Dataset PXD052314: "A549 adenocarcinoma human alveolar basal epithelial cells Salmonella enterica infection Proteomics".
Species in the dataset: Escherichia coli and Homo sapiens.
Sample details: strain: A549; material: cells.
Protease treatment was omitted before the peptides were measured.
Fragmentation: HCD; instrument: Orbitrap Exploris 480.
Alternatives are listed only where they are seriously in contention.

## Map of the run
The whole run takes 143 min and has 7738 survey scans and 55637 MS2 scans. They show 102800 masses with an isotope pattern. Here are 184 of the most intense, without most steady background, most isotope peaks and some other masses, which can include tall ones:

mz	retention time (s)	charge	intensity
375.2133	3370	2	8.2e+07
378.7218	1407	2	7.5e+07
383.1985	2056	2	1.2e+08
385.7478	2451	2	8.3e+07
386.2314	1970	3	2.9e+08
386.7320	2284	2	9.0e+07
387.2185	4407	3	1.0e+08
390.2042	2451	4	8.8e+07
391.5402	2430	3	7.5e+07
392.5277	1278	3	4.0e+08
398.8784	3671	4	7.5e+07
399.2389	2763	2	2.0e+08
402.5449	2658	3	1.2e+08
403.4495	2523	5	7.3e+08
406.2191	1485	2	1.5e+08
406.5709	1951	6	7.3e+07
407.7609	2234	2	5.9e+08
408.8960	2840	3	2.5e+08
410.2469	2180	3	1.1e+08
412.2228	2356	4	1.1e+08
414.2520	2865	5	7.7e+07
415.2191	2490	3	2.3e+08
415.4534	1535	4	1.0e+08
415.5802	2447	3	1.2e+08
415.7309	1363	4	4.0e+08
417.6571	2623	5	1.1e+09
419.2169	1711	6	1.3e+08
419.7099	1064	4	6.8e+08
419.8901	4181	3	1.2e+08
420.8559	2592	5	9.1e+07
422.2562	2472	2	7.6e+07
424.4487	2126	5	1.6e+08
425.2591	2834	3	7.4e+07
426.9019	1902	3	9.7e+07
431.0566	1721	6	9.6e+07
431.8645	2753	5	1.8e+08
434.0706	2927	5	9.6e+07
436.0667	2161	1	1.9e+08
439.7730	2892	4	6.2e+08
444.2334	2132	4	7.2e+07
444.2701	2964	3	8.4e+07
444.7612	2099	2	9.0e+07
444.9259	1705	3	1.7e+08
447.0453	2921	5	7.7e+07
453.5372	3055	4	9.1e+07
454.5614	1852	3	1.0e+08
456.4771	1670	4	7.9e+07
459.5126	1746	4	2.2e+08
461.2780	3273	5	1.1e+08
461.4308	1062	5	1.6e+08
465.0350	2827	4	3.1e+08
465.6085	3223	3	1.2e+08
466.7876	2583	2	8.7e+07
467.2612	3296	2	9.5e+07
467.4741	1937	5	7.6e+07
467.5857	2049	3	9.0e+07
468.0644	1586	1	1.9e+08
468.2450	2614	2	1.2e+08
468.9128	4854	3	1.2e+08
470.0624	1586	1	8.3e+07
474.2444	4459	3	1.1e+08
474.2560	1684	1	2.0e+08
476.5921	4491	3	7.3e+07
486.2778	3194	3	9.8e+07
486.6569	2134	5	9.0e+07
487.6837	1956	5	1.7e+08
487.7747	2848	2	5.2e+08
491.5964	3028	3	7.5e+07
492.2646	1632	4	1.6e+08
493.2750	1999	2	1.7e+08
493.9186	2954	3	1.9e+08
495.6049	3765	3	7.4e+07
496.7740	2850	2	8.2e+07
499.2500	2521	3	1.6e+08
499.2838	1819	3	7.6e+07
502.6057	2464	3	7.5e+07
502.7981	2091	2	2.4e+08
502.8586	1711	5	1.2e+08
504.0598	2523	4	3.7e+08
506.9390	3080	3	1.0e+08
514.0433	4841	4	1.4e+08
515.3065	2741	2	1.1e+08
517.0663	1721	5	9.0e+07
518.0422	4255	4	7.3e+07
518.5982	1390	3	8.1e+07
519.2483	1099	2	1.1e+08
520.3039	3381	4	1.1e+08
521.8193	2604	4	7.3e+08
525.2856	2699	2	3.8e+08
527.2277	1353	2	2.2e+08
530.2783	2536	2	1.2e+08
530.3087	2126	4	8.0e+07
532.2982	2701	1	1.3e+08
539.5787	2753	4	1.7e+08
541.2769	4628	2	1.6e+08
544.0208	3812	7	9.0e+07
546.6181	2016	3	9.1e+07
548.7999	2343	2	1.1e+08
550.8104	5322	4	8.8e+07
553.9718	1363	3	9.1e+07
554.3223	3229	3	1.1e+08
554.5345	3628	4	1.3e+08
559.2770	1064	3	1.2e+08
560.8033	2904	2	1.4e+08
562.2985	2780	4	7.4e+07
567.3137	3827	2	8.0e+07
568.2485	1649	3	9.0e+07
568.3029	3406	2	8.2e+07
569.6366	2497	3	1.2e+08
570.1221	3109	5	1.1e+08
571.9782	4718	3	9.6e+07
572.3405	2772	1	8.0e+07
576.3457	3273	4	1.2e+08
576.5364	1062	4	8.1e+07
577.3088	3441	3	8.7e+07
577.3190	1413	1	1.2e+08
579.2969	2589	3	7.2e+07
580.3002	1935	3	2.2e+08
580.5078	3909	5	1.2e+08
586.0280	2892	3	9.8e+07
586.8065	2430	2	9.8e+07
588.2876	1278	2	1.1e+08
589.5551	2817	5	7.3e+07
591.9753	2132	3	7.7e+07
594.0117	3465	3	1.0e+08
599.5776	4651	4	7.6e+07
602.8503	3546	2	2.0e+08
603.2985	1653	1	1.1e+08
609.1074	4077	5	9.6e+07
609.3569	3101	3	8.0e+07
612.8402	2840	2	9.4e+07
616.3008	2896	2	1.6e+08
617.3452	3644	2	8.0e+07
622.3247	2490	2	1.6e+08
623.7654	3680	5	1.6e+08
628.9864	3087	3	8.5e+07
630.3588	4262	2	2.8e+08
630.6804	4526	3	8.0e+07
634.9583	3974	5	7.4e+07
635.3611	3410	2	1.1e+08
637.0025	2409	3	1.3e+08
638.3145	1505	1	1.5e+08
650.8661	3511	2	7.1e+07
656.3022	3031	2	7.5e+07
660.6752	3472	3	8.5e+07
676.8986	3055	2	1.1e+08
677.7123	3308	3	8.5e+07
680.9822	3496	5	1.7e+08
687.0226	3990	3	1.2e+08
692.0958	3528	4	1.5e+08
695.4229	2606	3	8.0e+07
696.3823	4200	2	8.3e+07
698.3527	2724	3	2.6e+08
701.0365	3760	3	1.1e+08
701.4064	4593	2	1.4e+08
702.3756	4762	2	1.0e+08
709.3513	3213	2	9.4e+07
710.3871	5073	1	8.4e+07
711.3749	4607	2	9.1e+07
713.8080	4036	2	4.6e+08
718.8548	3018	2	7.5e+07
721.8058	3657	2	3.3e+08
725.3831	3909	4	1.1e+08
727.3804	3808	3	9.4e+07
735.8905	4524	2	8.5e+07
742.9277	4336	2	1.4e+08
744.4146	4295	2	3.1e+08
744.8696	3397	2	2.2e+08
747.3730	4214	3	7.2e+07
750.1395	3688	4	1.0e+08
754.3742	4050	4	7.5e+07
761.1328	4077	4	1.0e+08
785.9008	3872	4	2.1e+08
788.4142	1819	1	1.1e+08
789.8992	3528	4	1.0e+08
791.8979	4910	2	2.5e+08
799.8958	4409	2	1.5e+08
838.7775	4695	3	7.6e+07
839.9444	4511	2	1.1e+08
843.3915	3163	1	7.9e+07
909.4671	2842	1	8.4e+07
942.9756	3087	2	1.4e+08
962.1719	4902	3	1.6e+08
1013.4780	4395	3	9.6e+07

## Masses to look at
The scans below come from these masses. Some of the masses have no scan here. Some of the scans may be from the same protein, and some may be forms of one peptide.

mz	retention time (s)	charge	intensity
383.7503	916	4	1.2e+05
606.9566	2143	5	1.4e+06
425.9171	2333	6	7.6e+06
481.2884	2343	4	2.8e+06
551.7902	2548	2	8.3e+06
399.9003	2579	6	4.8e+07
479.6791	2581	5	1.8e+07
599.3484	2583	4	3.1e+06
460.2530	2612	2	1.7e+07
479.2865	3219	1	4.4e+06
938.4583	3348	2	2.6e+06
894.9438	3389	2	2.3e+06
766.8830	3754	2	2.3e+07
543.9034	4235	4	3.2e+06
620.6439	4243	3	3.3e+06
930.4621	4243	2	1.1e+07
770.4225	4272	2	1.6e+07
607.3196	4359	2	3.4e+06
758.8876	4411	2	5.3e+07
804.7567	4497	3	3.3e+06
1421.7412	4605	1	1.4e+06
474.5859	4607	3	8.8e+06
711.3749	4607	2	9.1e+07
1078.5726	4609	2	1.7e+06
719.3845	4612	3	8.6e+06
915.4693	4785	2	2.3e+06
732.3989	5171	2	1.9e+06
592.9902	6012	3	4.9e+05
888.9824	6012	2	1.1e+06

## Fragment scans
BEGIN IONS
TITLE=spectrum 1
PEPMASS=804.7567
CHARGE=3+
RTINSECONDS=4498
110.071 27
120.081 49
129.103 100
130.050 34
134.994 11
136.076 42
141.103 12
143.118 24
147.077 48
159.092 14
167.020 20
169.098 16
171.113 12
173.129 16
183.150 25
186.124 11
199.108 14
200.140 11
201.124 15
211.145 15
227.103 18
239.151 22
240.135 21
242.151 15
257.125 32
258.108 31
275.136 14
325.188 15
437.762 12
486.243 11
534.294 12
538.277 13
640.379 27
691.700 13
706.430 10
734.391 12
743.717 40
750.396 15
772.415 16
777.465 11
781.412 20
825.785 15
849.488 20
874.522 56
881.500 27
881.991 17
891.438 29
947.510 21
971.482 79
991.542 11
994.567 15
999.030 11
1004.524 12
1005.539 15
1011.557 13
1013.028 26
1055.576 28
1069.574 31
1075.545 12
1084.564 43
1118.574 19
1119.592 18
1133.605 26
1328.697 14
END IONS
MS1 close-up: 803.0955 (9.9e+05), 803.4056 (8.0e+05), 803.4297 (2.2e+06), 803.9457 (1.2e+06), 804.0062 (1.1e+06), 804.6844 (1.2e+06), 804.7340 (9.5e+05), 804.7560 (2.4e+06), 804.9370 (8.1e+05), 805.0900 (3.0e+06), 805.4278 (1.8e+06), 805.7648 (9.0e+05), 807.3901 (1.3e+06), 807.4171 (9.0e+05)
Shortlist:
1) IRGVVDSEDLPLNISREMLQQ | confident, 99%
Ions assigned: y1+ = 147.077, y2+ = 275.136, y7+ = 891.438, y8+ = 1004.524, y9+ = 1118.574, y11+ = 1328.697, b6+ = 640.379, b9+ = 971.482, b9++ = 486.243, b10+ = 1084.564, b17++ = 947.510, b18++ = 1013.028, b19++ = 1069.574, b20++ = 1133.605, y1-NH3+ = 130.050, y2-H2O+ = 257.125, y2-NH3+ = 258.108, int. PLN = 325.188

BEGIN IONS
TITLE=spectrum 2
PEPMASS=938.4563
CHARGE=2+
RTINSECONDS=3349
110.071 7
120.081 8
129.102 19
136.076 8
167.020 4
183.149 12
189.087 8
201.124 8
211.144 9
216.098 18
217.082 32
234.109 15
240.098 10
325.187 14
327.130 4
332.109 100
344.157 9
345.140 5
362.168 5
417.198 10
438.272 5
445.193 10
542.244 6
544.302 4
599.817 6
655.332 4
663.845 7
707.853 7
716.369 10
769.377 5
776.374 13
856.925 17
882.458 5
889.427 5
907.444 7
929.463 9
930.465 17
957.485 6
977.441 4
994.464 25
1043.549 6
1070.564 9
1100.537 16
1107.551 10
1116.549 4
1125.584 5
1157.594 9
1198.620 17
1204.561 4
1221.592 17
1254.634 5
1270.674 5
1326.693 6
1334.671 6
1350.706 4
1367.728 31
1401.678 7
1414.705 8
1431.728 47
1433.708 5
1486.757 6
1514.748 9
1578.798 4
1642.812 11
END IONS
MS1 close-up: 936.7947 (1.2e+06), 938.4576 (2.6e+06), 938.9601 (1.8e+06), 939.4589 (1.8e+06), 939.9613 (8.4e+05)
Shortlist:
1) SEDLPLNISREM[+15.9949]LQQS | confident, 99%
Ions assigned: y2+ = 234.109, y3+ = 362.168, y8+ = 994.464, y9+ = 1107.551, y10+ = 1221.592, y11+ = 1334.671, y12+ = 1431.728, y12++ = 716.369, b2+ = 217.082, b3+ = 332.109, b4+ = 445.193, b5+ = 542.244, b6+ = 655.332, b7+ = 769.377, b8+ = 882.458, b10+ = 1125.584, b11+ = 1254.634, b12+ = 1401.678, b13+ = 1514.748, b14+ = 1642.812, y2-H2O+ = 216.098, y3-H2O+ = 344.157, y3-NH3+ = 345.140, y7-H2O+ = 889.427, y8-CH4SO+ = 930.465, y8-NH3+ = 977.441, y9-CH4SO+ = 1043.549, y10-CH4SO+ = 1157.594, y10-NH3+ = 1204.561, y11-CH4SO+ = 1270.674, y12-CH4SO+ = 1367.728, y12-NH3+ = 1414.705, y12-NH3++ = 707.853, a2+ = 189.087, a4+ = 417.198, a13+ = 1486.757, precursor-H2O++ = 929.463, int. LP-CO = 183.149, int. IS = 201.124, int. LP = 211.144, int. PLN = 325.187, int. LPLN = 438.272

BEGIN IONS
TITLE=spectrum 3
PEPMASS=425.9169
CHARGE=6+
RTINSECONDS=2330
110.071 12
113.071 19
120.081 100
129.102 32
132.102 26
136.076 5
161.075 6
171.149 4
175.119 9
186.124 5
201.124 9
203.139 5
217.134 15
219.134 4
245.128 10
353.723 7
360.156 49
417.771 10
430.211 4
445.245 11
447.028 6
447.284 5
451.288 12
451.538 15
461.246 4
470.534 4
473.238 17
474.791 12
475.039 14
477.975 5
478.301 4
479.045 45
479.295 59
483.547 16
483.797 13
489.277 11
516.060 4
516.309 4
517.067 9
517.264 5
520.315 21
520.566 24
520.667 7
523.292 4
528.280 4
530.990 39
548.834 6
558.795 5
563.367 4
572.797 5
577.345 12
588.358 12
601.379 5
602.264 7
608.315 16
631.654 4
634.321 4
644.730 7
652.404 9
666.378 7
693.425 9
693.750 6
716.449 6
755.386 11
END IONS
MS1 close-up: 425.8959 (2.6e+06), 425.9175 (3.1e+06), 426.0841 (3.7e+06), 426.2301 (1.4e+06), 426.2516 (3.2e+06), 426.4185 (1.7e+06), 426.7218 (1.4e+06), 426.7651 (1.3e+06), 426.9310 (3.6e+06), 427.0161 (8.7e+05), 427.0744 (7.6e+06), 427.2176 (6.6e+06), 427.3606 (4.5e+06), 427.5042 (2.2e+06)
Shortlist:
1) PFDLFENKKKKNNIKLYVRR | confident, 99%
Ions assigned: y1+ = 175.119, y5++ = 353.723, y6++ = 417.771, y9++ = 588.358, y10++ = 652.404, y11++ = 716.449, y11+++ = 477.975, y12+++ = 520.667, y13+++ = 563.367, y14+++ = 601.379, y16+++ = 693.425, b2+ = 245.128, b3+ = 360.156, b4+ = 473.238, a2+ = 217.134, a4+ = 445.245, imm(F) = 120.081, imm(Y) = 136.076

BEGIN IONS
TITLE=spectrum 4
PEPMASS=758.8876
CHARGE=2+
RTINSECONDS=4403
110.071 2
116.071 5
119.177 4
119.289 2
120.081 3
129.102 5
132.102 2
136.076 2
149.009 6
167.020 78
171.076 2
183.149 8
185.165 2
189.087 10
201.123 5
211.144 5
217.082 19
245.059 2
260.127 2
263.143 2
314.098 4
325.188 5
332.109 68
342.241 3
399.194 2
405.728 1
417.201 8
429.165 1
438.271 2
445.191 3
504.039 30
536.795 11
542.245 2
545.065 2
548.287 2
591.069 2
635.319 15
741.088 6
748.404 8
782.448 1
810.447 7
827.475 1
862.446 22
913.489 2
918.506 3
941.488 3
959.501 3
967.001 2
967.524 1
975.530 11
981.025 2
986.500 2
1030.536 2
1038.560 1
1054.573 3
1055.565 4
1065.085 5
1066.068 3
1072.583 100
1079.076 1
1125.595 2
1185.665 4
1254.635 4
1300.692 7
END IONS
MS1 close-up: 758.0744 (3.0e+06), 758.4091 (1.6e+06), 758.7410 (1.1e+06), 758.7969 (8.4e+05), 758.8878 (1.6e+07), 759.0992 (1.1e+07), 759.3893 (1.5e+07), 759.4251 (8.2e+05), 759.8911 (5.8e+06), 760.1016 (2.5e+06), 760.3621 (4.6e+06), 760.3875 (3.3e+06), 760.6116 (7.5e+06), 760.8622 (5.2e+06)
Against scan 2, the neutral mass is about 359.14 Da lighter. The peaks in common include that scan's b2+, b3+, b4+, b5+, b10+ and b11+. Moved by the same mass: that scan's y8+ to 635.319 (y5+ here), y9+ to 748.404 (y6+ here), y10+ to 862.446 (y7+ here), y11+ to 975.530 (y8+ here), y12+ to 1072.583 (y9+ here).
Shortlist:
1) SEDLPLNISREML | confident, 99%
Ions assigned: y1+ = 132.102, y2+ = 263.143, y4+ = 548.287, y5+ = 635.319, y6+ = 748.404, y7+ = 862.446, y8+ = 975.530, y9+ = 1072.583, y9++ = 536.795, y10+ = 1185.665, y11+ = 1300.692, b2+ = 217.082, b3+ = 332.109, b4+ = 445.191, b5+ = 542.245, b10+ = 1125.595, b11+ = 1254.635, y9-H2O+ = 1054.573, y9-NH3+ = 1055.565, b3-H2O+ = 314.098, a2+ = 189.087, a4+ = 417.201, int. LP-CO = 183.149, int. IS = 201.123, int. LP = 211.144, int. PLN = 325.188, int. LPLN = 438.271

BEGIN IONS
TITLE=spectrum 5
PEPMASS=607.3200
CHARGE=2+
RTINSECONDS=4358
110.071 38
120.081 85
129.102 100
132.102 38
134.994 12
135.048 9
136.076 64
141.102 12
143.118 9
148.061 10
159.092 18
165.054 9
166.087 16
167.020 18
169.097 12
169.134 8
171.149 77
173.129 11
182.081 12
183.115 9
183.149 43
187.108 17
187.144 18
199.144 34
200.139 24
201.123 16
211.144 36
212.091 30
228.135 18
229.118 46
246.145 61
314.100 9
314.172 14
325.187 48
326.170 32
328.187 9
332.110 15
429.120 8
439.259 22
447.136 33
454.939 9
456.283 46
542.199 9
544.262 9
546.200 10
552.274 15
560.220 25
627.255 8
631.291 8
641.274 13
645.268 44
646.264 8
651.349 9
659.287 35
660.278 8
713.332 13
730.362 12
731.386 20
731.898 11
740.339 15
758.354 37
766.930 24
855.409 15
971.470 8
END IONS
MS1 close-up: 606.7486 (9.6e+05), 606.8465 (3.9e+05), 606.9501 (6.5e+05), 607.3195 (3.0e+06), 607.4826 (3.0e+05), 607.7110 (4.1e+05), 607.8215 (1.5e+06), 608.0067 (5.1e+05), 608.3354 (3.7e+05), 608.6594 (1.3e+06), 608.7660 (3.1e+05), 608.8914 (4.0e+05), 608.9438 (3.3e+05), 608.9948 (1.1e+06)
Shortlist:
1) VVDSEDLPLNI | fairly confident, 90%
2) VVDSEDIPLNL | doubtful, 5%
I/L variants: identical fragment masses.
Ions assigned (first sequence): y1+ = 132.102, y2+ = 246.145, y4+ = 456.283, b2+ = 199.144, b3+ = 314.172, b6+ = 645.268, b7+ = 758.354, b8+ = 855.409, y2-H2O+ = 228.135, y2-NH3+ = 229.118, y4-NH3+ = 439.259, b7-H2O+ = 740.339, a2+ = 171.149, a7+ = 730.362, int. DSE-H2O = 314.100, int. PLN = 325.187, int. DLP = 326.170, int. DSE = 332.110, int. DSED = 447.136

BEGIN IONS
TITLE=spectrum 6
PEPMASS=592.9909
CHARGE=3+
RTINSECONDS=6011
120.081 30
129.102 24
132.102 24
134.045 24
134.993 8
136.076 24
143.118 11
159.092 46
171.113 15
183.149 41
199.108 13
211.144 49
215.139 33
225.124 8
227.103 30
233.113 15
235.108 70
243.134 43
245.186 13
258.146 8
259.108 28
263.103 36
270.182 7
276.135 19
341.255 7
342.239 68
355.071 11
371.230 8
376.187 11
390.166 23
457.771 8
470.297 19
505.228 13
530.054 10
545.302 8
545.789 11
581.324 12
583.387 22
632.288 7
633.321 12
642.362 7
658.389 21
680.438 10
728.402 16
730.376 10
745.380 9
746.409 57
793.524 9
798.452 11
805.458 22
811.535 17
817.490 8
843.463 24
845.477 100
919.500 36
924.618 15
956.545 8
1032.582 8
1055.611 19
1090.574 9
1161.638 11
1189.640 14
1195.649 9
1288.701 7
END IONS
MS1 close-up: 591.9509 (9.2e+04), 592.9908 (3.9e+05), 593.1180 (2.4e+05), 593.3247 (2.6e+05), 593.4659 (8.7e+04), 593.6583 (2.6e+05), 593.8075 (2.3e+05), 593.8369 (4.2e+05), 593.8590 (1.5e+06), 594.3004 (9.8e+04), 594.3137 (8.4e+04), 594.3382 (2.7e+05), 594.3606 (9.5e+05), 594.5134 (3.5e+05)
Shortlist:
1) ELIPEYLNFIRGVVD | confident, 99%
Ions assigned: y1+ = 134.045, y2+ = 233.113, y5+ = 545.302, y6+ = 658.389, y7+ = 805.458, y8+ = 919.500, y9+ = 1032.582, y10+ = 1195.649, b2+ = 243.134, b6+ = 745.380, b2-H2O+ = 225.124, a2+ = 215.139, int. PEY = 390.166, imm(F) = 120.081, imm(Y) = 136.076
Probable co-eluting peptide: DFIEKLVPLL (2+), giving y1+ = 132.102, y2+ = 245.186, b2+ = 263.103, y3+ = 342.239, b3+ = 376.187, b4+ = 505.228, b5+ = 633.321, b6+ = 746.409, y7+ = 811.535, b7+ = 845.477, y8+ = 924.618, b9+ = 1055.611

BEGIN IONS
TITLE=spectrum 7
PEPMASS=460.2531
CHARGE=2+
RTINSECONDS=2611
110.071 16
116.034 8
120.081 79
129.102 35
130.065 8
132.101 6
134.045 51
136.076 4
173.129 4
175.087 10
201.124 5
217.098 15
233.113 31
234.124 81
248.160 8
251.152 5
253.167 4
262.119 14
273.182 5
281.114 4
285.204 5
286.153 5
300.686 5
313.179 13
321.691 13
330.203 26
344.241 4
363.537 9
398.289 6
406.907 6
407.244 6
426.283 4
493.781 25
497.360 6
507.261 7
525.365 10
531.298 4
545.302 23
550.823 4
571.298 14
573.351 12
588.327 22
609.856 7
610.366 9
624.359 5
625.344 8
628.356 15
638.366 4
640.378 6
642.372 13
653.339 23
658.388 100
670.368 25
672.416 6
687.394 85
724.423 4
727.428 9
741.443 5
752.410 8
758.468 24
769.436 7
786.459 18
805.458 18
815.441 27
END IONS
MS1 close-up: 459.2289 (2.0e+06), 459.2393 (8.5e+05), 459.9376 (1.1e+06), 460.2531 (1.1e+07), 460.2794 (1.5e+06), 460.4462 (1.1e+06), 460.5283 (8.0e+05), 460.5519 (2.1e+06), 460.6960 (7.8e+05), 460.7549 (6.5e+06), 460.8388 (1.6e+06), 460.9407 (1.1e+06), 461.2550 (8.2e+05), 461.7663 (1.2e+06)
Compared with scan 6, the neutral mass is about 857.46 Da lighter. Shared peaks include scan 6's y1+, y2+, y5+, y6+ and y7+.
Shortlist:
1) NFIRGVVD | confident, 99%
Ions assigned: y1+ = 134.045, y2+ = 233.113, y5+ = 545.302, y6+ = 658.388, y7+ = 805.458, b2+ = 262.119, b5+ = 588.327, b6+ = 687.394, b7+ = 786.459, y1-H2O+ = 116.034, y6-H2O+ = 640.378, b5-NH3+ = 571.298, b5-NH3++ = 286.153, b6-NH3+ = 670.368, b7-NH3+ = 769.436, a2+ = 234.124, a7+ = 758.468, int. IRGV = 426.283, imm(F) = 120.081

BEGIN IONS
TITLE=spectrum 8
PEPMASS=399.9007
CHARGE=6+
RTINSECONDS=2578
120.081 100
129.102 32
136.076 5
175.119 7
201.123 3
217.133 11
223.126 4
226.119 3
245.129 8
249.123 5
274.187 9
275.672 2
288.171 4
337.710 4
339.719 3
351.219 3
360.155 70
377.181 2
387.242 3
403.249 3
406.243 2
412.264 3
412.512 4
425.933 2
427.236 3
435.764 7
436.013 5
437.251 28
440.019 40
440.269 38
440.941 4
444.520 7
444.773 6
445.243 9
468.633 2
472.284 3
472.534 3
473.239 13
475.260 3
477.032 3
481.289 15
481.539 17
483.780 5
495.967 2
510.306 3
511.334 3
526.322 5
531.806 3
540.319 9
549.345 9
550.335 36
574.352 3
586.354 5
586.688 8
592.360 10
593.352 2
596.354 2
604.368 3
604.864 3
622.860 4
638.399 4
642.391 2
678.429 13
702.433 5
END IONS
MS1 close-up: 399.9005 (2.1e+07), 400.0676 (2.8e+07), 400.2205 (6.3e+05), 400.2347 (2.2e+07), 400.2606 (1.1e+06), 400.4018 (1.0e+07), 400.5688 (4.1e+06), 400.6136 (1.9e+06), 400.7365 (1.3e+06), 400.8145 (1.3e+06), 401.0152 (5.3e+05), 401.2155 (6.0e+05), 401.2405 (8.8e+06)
Relative to scan 3, this peptide measures about 156.10 Da lighter. Recurring here: that scan's b2+, b3+, b4+ and y1+. Shifted by that mass, divided by the ion's charge: that scan's y5++ to 275.672 (y4++ here), y6++ to 339.719 (y5++ here), y9++ to 510.306 (y8++ here), y10++ to 574.352 (y9++ here), y11++ to 638.399 (y10++ here).
Shortlist:
1) PFDLFENKKKKNNIKLYVR | confident, 99%
Ions assigned: y1+ = 175.119, y2+ = 274.187, y3+ = 437.251, y4+ = 550.335, y4++ = 275.672, y5+ = 678.429, y5++ = 339.719, y8++ = 510.306, y9++ = 574.352, y10++ = 638.399, y10+++ = 425.933, y11+++ = 468.633, y12+++ = 511.334, y13+++ = 549.345, y14+++ = 592.360, b2+ = 245.129, b3+ = 360.155, b4+ = 473.239, y7-NH3++ = 444.773, a2+ = 217.133, a4+ = 445.243, imm(F) = 120.081, imm(Y) = 136.076

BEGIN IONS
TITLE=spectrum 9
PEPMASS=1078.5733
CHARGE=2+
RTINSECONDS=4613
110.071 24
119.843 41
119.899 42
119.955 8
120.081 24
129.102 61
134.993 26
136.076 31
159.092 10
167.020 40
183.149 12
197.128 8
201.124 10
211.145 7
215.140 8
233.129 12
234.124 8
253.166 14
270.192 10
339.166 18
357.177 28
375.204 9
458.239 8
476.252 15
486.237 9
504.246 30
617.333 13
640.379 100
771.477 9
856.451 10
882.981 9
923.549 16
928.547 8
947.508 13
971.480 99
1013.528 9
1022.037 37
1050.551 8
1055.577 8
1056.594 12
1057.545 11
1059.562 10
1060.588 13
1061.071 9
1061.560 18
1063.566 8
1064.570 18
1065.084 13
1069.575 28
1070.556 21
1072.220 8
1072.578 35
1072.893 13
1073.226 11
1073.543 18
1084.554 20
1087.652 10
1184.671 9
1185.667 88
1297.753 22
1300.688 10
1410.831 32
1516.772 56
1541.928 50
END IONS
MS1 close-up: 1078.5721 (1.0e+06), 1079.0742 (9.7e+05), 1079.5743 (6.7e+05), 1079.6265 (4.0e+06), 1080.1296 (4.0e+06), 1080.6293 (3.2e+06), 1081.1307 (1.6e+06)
Compared with scan 1, this peptide measures about 256.12 Da lighter. Shared peaks include scan 1's b6+, b9+, b9++, b10+ and b17++. Shifted by that mass: scan 1's y11+ to 1072.578 (y9+ here).
Shortlist:
1) IRGVVDSEDLPLNISREML | fairly confident, 90%
Ions assigned: y9+ = 1072.578, y10+ = 1185.667, y11+ = 1300.688, y13+ = 1516.772, y18++ = 1022.037, b2+ = 270.192, b6+ = 640.379, b8+ = 856.451, b9+ = 971.480, b9++ = 486.237, b10+ = 1084.554, b16++ = 882.981, b17++ = 947.508, y18-NH3++ = 1013.528, b2-NH3+ = 253.166, precursor-H2O++ = 1069.575

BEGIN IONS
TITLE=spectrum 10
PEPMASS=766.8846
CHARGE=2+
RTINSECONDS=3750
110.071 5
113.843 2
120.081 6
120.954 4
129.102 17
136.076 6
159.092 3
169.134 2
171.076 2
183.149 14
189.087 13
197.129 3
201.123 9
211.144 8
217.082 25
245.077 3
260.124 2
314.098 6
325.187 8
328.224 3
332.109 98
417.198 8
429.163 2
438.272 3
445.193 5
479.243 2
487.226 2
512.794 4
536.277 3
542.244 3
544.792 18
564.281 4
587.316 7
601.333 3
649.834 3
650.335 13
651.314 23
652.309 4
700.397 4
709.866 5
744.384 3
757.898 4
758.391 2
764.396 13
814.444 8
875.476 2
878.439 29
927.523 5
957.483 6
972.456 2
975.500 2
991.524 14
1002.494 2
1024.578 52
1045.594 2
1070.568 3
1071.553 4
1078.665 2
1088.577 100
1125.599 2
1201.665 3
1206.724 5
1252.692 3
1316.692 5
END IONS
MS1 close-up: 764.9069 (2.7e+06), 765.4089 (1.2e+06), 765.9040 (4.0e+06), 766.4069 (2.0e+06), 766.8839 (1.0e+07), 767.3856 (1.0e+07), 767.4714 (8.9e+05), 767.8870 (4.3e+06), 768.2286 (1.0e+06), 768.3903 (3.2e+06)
Relative to scan 4, this peptide measures about 15.99 Da heavier. Shared peaks include scan 4's b2+, b3+, b4+, b5+ and b10+. Shifted by that mass: scan 4's y4+ to 564.281, y5+ to 651.314, y6+ to 764.396, y7+ to 878.439, y8+ to 991.524.
Shortlist:
1) SEDLPLNISREM[+15.9949]L | confident, 99%
Ions assigned: y4+ = 564.281, y5+ = 651.314, y6+ = 764.396, y7+ = 878.439, y8+ = 991.524, y9+ = 1088.577, y9++ = 544.792, y10+ = 1201.665, y10++ = 601.333, y11+ = 1316.692, b2+ = 217.082, b3+ = 332.109, b4+ = 445.193, b5+ = 542.244, b10+ = 1125.599, y5-CH4SO+ = 587.316, y6-CH4SO+ = 700.397, y7-CH4SO+ = 814.444, y8-CH4SO+ = 927.523, y9-CH4SO+ = 1024.578, y9-H2O+ = 1070.568, y9-NH3+ = 1071.553, y9-CH4SO++ = 512.794, y9-NH3++ = 536.277, y11-CH4SO+ = 1252.692, y11-NH3++ = 650.335, b3-H2O+ = 314.098, a2+ = 189.087, a4+ = 417.198, int. LP-CO = 183.149, int. IS = 201.123, int. LP = 211.144, int. ED = 245.077, int. PLN = 325.187, int. LPLN = 438.272

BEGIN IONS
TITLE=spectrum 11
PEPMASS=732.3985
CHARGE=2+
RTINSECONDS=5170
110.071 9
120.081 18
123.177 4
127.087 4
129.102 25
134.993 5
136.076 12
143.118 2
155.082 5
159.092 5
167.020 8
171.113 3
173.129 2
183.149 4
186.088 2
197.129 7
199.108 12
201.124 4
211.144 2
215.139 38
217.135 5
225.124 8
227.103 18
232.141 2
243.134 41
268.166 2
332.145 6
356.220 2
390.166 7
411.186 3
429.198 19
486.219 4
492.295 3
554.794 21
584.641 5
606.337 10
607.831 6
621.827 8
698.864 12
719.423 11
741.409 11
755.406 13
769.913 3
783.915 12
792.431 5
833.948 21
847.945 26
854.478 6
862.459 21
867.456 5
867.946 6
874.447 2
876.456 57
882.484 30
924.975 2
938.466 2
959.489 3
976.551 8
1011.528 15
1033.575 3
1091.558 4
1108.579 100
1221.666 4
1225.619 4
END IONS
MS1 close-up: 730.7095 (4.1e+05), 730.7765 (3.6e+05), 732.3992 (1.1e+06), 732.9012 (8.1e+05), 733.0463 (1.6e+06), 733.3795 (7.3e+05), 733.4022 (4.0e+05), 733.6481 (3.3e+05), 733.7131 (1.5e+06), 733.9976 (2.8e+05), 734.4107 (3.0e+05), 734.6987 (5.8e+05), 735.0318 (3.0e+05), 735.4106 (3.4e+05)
Relative to scan 6, this peptide measures about 313.17 Da lighter. The peaks in common include scan 6's b2+. Moved by the same mass: that scan's y7+ to 492.295 (y4+ here), y8+ to 606.337 (y5+ here), y9+ to 719.423 (y6+ here), y10+ to 882.484 (y7+ here).
Shortlist:
1) ELIPEYLNFIRG | confident, 99%
Ions assigned: y2+ = 232.141, y4+ = 492.295, y5+ = 606.337, y6+ = 719.423, y7+ = 882.484, y8+ = 1011.528, y9+ = 1108.579, y9++ = 554.794, y10+ = 1221.666, b2+ = 243.134, b3+ = 356.220, y9-NH3+ = 1091.558, b2-H2O+ = 225.124, a2+ = 215.139, int. IP-CO = 183.149, int. PE-CO = 199.108, int. IP = 211.144, int. PE = 227.103, int. PEY = 390.166, imm(F) = 120.081, imm(Y) = 136.076

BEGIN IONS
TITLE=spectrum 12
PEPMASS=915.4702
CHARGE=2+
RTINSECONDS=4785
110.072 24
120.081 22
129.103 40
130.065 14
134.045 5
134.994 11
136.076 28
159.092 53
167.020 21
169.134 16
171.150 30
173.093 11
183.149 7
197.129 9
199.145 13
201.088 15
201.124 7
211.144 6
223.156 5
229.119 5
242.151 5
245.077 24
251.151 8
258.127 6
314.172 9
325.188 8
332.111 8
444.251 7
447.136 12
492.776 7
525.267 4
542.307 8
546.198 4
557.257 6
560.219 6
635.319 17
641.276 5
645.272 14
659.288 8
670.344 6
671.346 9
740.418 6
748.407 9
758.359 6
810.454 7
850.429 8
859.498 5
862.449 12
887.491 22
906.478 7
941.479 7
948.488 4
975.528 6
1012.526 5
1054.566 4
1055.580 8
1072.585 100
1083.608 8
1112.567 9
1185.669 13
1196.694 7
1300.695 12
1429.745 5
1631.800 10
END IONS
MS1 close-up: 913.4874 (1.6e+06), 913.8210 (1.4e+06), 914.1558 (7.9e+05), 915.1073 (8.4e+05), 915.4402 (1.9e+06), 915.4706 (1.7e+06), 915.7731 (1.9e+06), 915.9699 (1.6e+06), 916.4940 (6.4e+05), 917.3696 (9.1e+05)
Relative to scan 4, the neutral mass is about 313.17 Da heavier. The peaks in common include scan 4's y5+, y6+, y7+, y8+, y9+, y10+ and y11+. Moved by the same mass: scan 4's b3+ to 645.272 (b6+ here), b4+ to 758.359 (b7+ here).
Shortlist:
1) VVDSEDLPLNISREML | confident, 99%
Ions assigned: y5+ = 635.319, y6+ = 748.407, y7+ = 862.449, y8+ = 975.528, y9+ = 1072.585, y10+ = 1185.669, y11+ = 1300.695, y12+ = 1429.745, y14+ = 1631.800, b2+ = 199.145, b3+ = 314.172, b6+ = 645.272, b7+ = 758.359, y9-H2O+ = 1054.566, a2+ = 171.150, int. PLN = 325.188, int. DSE = 332.111, int. DSED = 447.136

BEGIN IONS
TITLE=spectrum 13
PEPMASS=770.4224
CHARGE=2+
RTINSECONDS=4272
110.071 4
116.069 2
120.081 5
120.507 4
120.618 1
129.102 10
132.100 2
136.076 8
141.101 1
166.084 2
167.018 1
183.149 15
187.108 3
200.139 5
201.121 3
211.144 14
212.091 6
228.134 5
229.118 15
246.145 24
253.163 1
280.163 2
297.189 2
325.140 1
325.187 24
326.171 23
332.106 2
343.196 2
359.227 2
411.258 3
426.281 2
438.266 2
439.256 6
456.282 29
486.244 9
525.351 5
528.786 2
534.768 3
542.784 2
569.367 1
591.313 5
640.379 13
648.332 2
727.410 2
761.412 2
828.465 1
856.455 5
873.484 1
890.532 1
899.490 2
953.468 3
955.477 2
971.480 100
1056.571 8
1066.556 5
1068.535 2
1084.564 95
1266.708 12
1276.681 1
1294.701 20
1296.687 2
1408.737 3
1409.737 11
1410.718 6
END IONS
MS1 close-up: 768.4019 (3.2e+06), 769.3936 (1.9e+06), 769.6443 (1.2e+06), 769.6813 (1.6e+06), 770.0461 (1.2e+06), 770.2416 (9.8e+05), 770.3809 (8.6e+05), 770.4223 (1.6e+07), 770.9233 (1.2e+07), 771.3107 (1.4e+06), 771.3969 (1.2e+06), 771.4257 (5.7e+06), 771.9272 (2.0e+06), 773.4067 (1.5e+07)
Relative to scan 5, the neutral mass is about 326.20 Da heavier. The peaks in common include that scan's y1+, y2+ and y4+. Moved by the same mass: that scan's b2+ to 525.351 (b5+ here), b3+ to 640.379 (b6+ here), b6+ to 971.480 (b9+ here), b7+ to 1084.564 (b10+ here).
Shortlist:
1) IRGVVDSEDLPLNI | fairly confident, 90%
2) IRGVVDSEDIPLNL | doubtful, 5%
I/L variants: identical fragment masses.
Ions assigned (first sequence): y1+ = 132.100, y2+ = 246.145, y3+ = 359.227, y4+ = 456.282, y5+ = 569.367, b4+ = 426.281, b5+ = 525.351, b6+ = 640.379, b7+ = 727.410, b8+ = 856.455, b9+ = 971.480, b9++ = 486.244, b10+ = 1084.564, b10++ = 542.784, b11++ = 591.313, b12+ = 1294.701, b13+ = 1408.737, y2-H2O+ = 228.134, y2-NH3+ = 229.118, y4-NH3+ = 439.256, y13-NH3+ = 1409.737, b2-NH3+ = 253.163, b9-H2O+ = 953.468, b10-H2O+ = 1066.556, b12-H2O+ = 1276.681, a10+ = 1056.571, a12+ = 1266.708, precursor-H2O++ = 761.412, int. LP-CO = 183.149, int. LP = 211.144, int. PLN = 325.187, int. DLP = 326.171, int. DSE = 332.106

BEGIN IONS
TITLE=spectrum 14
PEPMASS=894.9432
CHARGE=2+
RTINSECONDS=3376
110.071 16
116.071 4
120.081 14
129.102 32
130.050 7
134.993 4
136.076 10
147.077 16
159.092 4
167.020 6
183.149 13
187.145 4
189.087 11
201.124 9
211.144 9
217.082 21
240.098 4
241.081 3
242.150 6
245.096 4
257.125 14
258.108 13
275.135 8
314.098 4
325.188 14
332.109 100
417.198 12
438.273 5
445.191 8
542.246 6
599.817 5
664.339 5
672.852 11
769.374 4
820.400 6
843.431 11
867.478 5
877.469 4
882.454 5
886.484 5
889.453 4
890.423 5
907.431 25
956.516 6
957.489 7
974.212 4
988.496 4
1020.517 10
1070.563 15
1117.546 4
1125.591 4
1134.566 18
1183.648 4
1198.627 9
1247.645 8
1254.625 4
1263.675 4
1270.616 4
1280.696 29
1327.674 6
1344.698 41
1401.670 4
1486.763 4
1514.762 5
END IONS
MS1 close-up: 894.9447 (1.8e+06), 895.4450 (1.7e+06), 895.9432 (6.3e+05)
Relative to scan 2, the neutral mass is about 87.03 Da lighter. The peaks in common include scan 2's b4+, b5+, b7+, b8+, b10+, b11+, b12+ and b13+. Moved by the same mass: scan 2's y2+ to 147.077 (y1+ here), y3+ to 275.135 (y2+ here), y8+ to 907.431 (y7+ here), y9+ to 1020.517 (y8+ here), y10+ to 1134.566 (y9+ here).
Shortlist:
1) SEDLPLNISREM[+15.9949]LQQ | confident, 99%
Ions assigned: y1+ = 147.077, y2+ = 275.135, y6+ = 820.400, y7+ = 907.431, y8+ = 1020.517, y9+ = 1134.566, y10+ = 1247.645, y11+ = 1344.698, y11++ = 672.852, b2+ = 217.082, b3+ = 332.109, b4+ = 445.191, b5+ = 542.246, b7+ = 769.374, b8+ = 882.454, b10+ = 1125.591, b11+ = 1254.625, b12+ = 1401.670, b13+ = 1514.762, y1-NH3+ = 130.050, y2-H2O+ = 257.125, y2-NH3+ = 258.108, y7-CH4SO+ = 843.431, y8-CH4SO+ = 956.516, y9-CH4SO+ = 1070.563, y10-CH4SO+ = 1183.648, y11-CH4SO+ = 1280.696, y11-NH3+ = 1327.674, y11-NH3++ = 664.339, b3-H2O+ = 314.098, a2+ = 189.087, a4+ = 417.198, a13+ = 1486.763, int. LP-CO = 183.149, int. IS = 201.124, int. LP = 211.144, int. LQ = 242.150, int. PLN = 325.188, int. LPLN = 438.273

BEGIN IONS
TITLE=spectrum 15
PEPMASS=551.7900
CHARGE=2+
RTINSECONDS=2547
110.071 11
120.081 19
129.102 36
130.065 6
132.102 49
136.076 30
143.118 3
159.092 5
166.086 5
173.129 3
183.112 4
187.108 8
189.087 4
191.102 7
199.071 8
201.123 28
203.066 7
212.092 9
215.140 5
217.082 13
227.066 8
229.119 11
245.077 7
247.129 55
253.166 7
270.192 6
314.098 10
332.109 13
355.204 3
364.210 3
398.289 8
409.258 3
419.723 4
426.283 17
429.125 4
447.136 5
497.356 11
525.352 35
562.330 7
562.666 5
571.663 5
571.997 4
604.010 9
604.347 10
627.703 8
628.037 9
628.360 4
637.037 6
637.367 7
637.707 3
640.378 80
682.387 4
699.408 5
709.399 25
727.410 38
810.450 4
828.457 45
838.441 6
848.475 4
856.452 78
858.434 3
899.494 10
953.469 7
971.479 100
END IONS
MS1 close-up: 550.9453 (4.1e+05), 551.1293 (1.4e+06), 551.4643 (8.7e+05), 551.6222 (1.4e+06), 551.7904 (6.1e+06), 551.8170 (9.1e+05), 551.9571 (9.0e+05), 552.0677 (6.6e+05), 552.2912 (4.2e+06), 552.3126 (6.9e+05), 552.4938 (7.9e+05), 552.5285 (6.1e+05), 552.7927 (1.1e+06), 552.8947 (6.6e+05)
Compared with scan 13, the neutral mass is about 437.26 Da lighter. Recurring here: that scan's b4+, b5+, b6+, b7+, b8+, b9+ and y1+.
Shortlist:
1) IRGVVDSEDL | fairly confident, 90%
2) IRGVVDSEDI | doubtful, 5%
I/L variants: identical fragment masses.
Ions assigned (first sequence): y1+ = 132.102, y2+ = 247.129, b2+ = 270.192, b4+ = 426.283, b5+ = 525.352, b6+ = 640.378, b7+ = 727.410, b7++ = 364.210, b8+ = 856.452, b9+ = 971.479, y2-H2O+ = 229.119, b2-NH3+ = 253.166, b4-NH3+ = 409.258, b7-H2O+ = 709.399, b7-H2O++ = 355.204, b8-H2O+ = 838.441, b8-H2O++ = 419.723, b9-H2O+ = 953.469, a4+ = 398.289, a5+ = 497.356, a8+ = 828.457, int. SE-CO = 189.087, int. SE-H2O = 199.071, int. DS = 203.066, int. SE = 217.082, int. ED-H2O = 227.066, int. ED = 245.077, int. DSE-H2O = 314.098, int. DSE = 332.109, int. DSED = 447.136

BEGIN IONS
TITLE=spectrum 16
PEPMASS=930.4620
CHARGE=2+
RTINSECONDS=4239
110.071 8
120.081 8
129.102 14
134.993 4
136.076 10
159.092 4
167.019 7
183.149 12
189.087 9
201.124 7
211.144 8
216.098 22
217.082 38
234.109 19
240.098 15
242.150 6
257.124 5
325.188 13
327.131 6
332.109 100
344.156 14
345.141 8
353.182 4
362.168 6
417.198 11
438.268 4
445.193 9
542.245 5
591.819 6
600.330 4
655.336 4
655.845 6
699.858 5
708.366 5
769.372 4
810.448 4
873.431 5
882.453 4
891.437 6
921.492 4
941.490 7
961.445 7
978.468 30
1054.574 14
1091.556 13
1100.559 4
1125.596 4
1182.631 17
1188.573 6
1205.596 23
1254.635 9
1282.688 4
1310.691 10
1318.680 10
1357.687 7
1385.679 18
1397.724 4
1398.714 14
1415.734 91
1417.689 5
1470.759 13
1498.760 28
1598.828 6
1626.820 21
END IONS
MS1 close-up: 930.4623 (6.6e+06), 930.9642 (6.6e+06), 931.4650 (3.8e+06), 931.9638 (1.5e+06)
Relative to scan 2, this peptide measures about 15.99 Da lighter. The peaks in common include that scan's b5+, b6+, b7+, b8+, b10+, b11+, y2+ and y3+. Shifted by that mass: scan 2's b12+ to 1385.679, b13+ to 1498.760, b14+ to 1626.820, y8+ to 978.468, y9+ to 1091.556.
Shortlist:
1) SEDLPLNISREMLQQS | confident, 99%
Ions assigned: y2+ = 234.109, y3+ = 362.168, y7+ = 891.437, y8+ = 978.468, y9+ = 1091.556, y10+ = 1205.596, y11+ = 1318.680, y12+ = 1415.734, y12++ = 708.366, b2+ = 217.082, b3+ = 332.109, b4+ = 445.193, b5+ = 542.245, b6+ = 655.336, b7+ = 769.372, b8+ = 882.453, b10+ = 1125.596, b11+ = 1254.635, b12+ = 1385.679, b13+ = 1498.760, b14+ = 1626.820, y2-H2O+ = 216.098, y3-H2O+ = 344.156, y3-NH3+ = 345.141, y7-H2O+ = 873.431, y8-NH3+ = 961.445, y10-NH3+ = 1188.573, y12-H2O+ = 1397.724, y12-NH3+ = 1398.714, y12-NH3++ = 699.858, a2+ = 189.087, a4+ = 417.198, a12+ = 1357.687, a13+ = 1470.759, a14+ = 1598.828, int. LP-CO = 183.149, int. IS = 201.124, int. LP = 211.144, int. LQ = 242.150, int. QQ = 257.124, int. PLN = 325.188

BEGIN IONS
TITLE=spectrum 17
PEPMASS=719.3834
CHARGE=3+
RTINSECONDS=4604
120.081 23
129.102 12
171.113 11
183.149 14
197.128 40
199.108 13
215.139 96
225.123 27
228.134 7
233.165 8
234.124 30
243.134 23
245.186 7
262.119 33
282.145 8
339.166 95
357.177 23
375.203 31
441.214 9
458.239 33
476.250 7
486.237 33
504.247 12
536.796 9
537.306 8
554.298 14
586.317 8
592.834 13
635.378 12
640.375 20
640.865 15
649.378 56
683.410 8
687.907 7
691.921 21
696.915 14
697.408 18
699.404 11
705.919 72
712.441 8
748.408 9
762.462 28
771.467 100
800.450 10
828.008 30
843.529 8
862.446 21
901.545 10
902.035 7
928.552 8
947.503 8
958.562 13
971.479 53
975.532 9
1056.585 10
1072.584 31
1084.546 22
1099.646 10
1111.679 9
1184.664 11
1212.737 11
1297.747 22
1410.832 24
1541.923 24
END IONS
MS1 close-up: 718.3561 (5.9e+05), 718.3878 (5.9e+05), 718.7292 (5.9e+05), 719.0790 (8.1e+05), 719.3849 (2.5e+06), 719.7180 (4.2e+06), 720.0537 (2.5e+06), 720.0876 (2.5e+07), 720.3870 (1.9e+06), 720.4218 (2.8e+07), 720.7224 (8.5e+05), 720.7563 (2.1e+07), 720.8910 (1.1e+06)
The same neutral mass as scan 9, in a different charge state and at about the same time. The peaks in common include that scan's b6+, b9+, b9++, b10+, b17++ and y9+.
Shortlist:
1) IRGVVDSEDLPLNISREML | fairly confident, 90%
Ions assigned: y6+ = 748.408, y7+ = 862.446, y8+ = 975.532, y9+ = 1072.584, y9++ = 536.796, b6+ = 640.375, b9+ = 971.479, b9++ = 486.237, b10+ = 1084.546, b17++ = 947.503

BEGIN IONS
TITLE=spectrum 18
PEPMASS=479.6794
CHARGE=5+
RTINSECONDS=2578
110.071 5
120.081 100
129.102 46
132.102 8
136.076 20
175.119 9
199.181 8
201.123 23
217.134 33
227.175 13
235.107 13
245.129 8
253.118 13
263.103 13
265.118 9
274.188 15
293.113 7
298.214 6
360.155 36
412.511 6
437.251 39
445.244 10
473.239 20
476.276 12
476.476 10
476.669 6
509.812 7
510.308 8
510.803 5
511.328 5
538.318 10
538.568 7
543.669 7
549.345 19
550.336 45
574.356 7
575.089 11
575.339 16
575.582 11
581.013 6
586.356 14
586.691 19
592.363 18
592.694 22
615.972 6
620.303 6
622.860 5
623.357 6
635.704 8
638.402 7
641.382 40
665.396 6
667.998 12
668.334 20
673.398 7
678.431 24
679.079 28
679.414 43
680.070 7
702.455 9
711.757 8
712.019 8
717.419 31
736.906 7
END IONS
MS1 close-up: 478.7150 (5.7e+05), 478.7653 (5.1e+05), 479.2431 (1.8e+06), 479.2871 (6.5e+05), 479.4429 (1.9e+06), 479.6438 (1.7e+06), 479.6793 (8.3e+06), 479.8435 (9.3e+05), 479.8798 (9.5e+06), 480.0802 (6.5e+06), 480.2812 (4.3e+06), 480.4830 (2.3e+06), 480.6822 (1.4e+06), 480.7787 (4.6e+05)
Same neutral mass as scan 8, in a different charge state and at about the same time. Shared peaks include that scan's y4+, y5+, y8++, y9++, y10++, y12+++, y13+++ and y14+++.
Shortlist:
1) PFDLFENKKKKNNIKLYVR | confident, 99%
Ions assigned: y1+ = 175.119, y2+ = 274.188, y3+ = 437.251, y4+ = 550.336, y5+ = 678.431, y8++ = 510.308, y9++ = 574.356, y10++ = 638.402, y12+++ = 511.328, y13+++ = 549.345, y14+++ = 592.363, y15+++ = 641.382, y16+++ = 679.079, y17+++ = 717.419, b2+ = 245.129, b3+ = 360.155, b4+ = 473.239, b5+ = 620.303, b12-NH3++ = 736.906, a2+ = 217.134, a4+ = 445.244, precursor-NH3^5 = 476.276, int. FD-CO = 235.107, int. FD = 263.103, imm(F) = 120.081, imm(Y) = 136.076, precursor-NH3^5 isotope = 476.476, y14+++ isotope = 592.694, y16+++ isotope = 679.414

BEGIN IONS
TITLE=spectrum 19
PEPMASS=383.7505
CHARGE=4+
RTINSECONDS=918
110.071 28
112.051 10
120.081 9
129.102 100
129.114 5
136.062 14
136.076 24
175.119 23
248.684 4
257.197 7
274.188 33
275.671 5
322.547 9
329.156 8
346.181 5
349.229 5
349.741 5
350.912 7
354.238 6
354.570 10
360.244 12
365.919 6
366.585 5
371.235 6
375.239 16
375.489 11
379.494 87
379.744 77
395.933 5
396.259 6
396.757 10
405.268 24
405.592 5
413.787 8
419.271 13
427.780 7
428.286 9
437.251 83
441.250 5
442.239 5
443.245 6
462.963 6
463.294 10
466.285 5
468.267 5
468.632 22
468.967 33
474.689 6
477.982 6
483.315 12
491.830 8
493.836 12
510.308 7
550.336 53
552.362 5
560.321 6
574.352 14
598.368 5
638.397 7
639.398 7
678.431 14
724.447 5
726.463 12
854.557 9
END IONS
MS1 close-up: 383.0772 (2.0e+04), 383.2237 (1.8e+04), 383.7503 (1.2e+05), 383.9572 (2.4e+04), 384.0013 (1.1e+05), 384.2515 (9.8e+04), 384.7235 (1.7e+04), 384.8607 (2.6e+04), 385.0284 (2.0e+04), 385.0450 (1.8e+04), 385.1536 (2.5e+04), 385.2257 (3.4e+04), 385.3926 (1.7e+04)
Relative to scan 8, the neutral mass is about 862.39 Da lighter. Shared peaks include scan 8's y3+, y4+, y4++, y5+, y8++, y9++, y10++ and y11+++.
Shortlist:
1) KKKKNNIKLYVR | confident, 99%
Ions assigned: y1+ = 175.119, y2+ = 274.188, y3+ = 437.251, y4+ = 550.336, y4++ = 275.671, y5+ = 678.431, y6++ = 396.259, y8++ = 510.308, y9++ = 574.352, y10++ = 638.397, y11+++ = 468.632, b2+ = 257.197, b2++ = 129.102, b6++ = 371.235, b7+ = 854.557, b7++ = 427.780, b8++ = 491.830, b9+++ = 365.919, b4-NH3++ = 248.684, b6-NH3+ = 724.447, b7-NH3++ = 419.271, b8-NH3++ = 483.315, precursor-NH3++++ = 379.494, imm(R) = 129.114, imm(Y) = 136.076, precursor-NH3++++ isotope = 379.744, y11+++ isotope = 468.967

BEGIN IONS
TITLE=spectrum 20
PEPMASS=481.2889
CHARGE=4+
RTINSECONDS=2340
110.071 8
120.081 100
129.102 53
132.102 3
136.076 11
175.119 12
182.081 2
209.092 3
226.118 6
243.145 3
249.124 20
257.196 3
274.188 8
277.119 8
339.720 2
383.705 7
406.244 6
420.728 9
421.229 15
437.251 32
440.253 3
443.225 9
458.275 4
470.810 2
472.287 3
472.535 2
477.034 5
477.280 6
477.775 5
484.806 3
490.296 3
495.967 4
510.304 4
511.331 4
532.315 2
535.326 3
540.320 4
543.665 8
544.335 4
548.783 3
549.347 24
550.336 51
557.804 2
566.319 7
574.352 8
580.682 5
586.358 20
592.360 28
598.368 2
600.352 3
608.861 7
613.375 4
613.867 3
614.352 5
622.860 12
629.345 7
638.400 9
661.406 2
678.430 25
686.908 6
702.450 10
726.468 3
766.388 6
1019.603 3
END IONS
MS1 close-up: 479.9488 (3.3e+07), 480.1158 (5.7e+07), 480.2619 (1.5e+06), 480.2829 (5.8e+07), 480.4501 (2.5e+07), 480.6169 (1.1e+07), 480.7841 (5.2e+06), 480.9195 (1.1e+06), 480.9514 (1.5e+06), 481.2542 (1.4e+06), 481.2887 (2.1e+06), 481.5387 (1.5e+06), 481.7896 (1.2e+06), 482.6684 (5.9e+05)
Compared with scan 19, the neutral mass is about 390.15 Da heavier. The peaks in common include scan 19's y1+, y2+, y3+, y4+, y5+, y8++, y9++ and y10++. Shifted by that mass, divided by the ion's charge: scan 19's b6++ to 566.319 (b9++ here), b7++ to 622.860 (b10++ here), b8++ to 686.908 (b11++ here), b9+++ to 495.967 (b12+++ here).
Shortlist:
1) FENKKKKNNIKLYVR | confident, 99%
Ions assigned: y1+ = 175.119, y2+ = 274.188, y3+ = 437.251, y4+ = 550.336, y5+ = 678.430, y5++ = 339.720, y8+ = 1019.603, y8++ = 510.304, y9++ = 574.352, y10++ = 638.400, y11++ = 702.450, y12+++ = 511.331, y13+++ = 549.347, y14+++ = 592.360, b2+ = 277.119, b9++ = 566.319, b10++ = 622.860, b11++ = 686.908, b11+++ = 458.275, b12+++ = 495.967, y5-NH3+ = 661.406, b5-H2O+ = 629.345, b9-NH3++ = 557.804, b10-NH3++ = 614.352, a2+ = 249.124, precursor-NH3++++ = 477.034, int. NK = 243.145, int. KK = 257.196, imm(F) = 120.081, imm(Y) = 136.076

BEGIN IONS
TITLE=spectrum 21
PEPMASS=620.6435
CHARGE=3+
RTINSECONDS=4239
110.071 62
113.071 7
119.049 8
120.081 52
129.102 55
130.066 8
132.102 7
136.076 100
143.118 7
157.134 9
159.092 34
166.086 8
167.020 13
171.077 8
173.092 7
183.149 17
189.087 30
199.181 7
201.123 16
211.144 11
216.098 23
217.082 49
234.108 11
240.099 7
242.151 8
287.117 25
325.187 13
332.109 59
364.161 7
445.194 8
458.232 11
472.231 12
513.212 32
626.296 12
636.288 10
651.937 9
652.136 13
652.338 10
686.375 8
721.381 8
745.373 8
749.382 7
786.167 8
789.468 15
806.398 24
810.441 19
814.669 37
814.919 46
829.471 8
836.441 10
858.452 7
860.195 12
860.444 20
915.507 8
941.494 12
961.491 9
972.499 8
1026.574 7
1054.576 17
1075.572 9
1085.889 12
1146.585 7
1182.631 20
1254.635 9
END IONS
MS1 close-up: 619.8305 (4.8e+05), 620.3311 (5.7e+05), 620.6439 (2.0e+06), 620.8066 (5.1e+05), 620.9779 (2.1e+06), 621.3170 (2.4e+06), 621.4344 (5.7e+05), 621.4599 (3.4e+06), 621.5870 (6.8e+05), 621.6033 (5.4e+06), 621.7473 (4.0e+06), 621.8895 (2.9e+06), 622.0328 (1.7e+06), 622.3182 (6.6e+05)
Same neutral mass as scan 16, at another charge and at about the same time. Recurring here: that scan's b2+, b3+, b4+, b11+ and y2+.
Shortlist:
1) SEDLPLNISREMLQQS | fairly confident, 90%
Ions assigned: y2+ = 234.108, b2+ = 217.082, b3+ = 332.109, b4+ = 445.194, b11+ = 1254.635, y2-H2O+ = 216.098, a2+ = 189.087

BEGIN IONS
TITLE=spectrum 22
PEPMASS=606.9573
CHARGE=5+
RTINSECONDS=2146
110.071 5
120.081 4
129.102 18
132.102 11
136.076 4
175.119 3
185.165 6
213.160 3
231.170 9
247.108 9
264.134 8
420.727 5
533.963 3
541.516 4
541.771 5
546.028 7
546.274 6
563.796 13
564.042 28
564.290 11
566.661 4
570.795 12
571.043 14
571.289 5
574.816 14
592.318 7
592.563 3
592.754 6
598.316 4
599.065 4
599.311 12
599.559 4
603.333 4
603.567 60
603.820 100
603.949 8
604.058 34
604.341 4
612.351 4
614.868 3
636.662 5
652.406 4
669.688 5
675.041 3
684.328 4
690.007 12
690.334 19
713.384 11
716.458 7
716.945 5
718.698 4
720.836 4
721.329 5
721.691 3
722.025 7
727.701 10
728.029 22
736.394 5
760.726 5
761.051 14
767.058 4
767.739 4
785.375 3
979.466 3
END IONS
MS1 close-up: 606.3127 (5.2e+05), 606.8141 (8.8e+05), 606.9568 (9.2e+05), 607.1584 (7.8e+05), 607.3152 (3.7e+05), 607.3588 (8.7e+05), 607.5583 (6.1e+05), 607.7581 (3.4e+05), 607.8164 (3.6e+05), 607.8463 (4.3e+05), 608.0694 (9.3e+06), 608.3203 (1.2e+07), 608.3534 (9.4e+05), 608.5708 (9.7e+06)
Against scan 3, this peptide measures about 480.29 Da heavier. Shared peaks include that scan's y1+, y10++ and y11++.
Shortlist:
1) PRRAPFDLFENKKKKNNIKLYVRR | tentative, 60%
Ions assigned: y1+ = 175.119, y10++ = 652.406, y11++ = 716.458, b7++ = 420.727, b12++ = 736.394, b13+++ = 533.963, imm(F) = 120.081, imm(Y) = 136.076

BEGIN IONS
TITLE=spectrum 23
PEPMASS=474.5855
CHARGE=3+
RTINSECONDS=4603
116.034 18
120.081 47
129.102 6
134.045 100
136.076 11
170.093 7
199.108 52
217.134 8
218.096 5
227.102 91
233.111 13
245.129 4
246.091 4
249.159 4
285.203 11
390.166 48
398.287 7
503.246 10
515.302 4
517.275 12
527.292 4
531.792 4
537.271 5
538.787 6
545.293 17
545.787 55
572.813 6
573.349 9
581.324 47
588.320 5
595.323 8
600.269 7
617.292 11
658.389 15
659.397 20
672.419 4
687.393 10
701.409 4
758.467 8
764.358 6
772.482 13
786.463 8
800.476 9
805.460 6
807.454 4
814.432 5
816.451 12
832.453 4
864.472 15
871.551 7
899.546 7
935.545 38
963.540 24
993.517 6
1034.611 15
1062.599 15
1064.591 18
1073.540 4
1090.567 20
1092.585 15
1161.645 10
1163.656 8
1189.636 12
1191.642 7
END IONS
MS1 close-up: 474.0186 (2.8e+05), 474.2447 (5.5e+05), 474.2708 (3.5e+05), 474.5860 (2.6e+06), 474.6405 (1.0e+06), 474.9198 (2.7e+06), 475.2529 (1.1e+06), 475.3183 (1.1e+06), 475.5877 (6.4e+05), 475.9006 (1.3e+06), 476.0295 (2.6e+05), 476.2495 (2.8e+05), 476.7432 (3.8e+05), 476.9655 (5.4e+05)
Compared with scan 6, the neutral mass is about 355.22 Da lighter. The peaks in common include that scan's y1+, y2+, y6+ and y7+. Shifted by that mass: scan 6's b6+ to 390.166 (b3+ here).
Shortlist:
1) PEYLNFIRGVVD | confident, 99%
Ions assigned: y1+ = 134.045, y2+ = 233.111, y6+ = 658.389, y7+ = 805.460, b2+ = 227.102, b3+ = 390.166, b4+ = 503.246, b5+ = 617.292, b6+ = 764.358, b8++ = 517.275, b9+ = 1090.567, b9++ = 545.787, b10+ = 1189.636, b10++ = 595.323, y1-H2O+ = 116.034, y5-H2O+ = 527.292, b5-NH3+ = 600.269, b9-NH3+ = 1073.540, b9-NH3++ = 537.271, a2+ = 199.108, a10+ = 1161.645, imm(F) = 120.081, imm(Y) = 136.076

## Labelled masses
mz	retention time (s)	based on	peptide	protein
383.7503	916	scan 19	KKKKNNIKLYVR	HSP90AB1 (or a close relative)
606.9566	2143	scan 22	PRRAPFDLFENKKKKNNIKLYVRR (uncertain)	HSP90AB1 (or a close relative), if the peptide is right
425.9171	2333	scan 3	PFDLFENKKKKNNIKLYVRR	HSP90AB1 (or a close relative)
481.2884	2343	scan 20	FENKKKKNNIKLYVR	HSP90AB1 (or a close relative)
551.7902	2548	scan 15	IRGVVDSEDL	HSP90AB1 (or a close relative)
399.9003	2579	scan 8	PFDLFENKKKKNNIKLYVR	HSP90AB1 (or a close relative)
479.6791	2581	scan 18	PFDLFENKKKKNNIKLYVR	HSP90AB1 (or a close relative)
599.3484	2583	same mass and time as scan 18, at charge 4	PFDLFENKKKKNNIKLYVR	HSP90AB1 (or a close relative)
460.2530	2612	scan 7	NFIRGVVD	HSP90AB1 (or a close relative)
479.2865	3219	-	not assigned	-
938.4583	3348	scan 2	SEDLPLNISREM[+15.9949]LQQS	HSP90AB1 (or a close relative)
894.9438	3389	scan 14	SEDLPLNISREM[+15.9949]LQQ	HSP90AB1 (or a close relative)
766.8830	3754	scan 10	SEDLPLNISREM[+15.9949]L	HSP90AB1 (or a close relative)
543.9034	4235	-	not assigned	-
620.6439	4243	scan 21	SEDLPLNISREMLQQS	HSP90AB1 (or a close relative)
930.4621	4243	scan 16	SEDLPLNISREMLQQS	HSP90AB1 (or a close relative)
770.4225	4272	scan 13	IRGVVDSEDLPLNI	HSP90AB1 (or a close relative)
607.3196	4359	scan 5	VVDSEDLPLNI	HSP90AB1 (or a close relative)
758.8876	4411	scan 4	SEDLPLNISREML	HSP90AB1 (or a close relative)
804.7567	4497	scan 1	IRGVVDSEDLPLNISREMLQQ	HSP90AB1 (or a close relative)
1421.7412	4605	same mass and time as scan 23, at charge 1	PEYLNFIRGVVD	HSP90AB1 (or a close relative)
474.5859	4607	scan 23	PEYLNFIRGVVD	HSP90AB1 (or a close relative)
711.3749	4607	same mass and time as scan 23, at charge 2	PEYLNFIRGVVD	HSP90AB1 (or a close relative)
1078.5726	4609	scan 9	IRGVVDSEDLPLNISREML	HSP90AB1 (or a close relative)
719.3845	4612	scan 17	IRGVVDSEDLPLNISREML	HSP90AB1 (or a close relative)
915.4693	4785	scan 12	VVDSEDLPLNISREML	HSP90AB1 (or a close relative)
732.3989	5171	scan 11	ELIPEYLNFIRG	HSP90AB1 (or a close relative)
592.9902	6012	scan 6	ELIPEYLNFIRGVVD	HSP90AB1 (or a close relative)
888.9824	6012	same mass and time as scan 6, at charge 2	ELIPEYLNFIRGVVD	HSP90AB1 (or a close relative)

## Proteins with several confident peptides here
- Scans 1, 2, 3, 4, 5, 6, 7, 8, 9, 10, 11, 12, 13, 14, 15, 16, 17, 18, 19, 20, 21 and 23: 17 peptides of Heat shock protein HSP 90-beta (HSP90AB1, P08238). These scans cover residues 340-359 and 368-398 of its 724 residues. Each could also come from a close relative. Scan 22 may belong here too.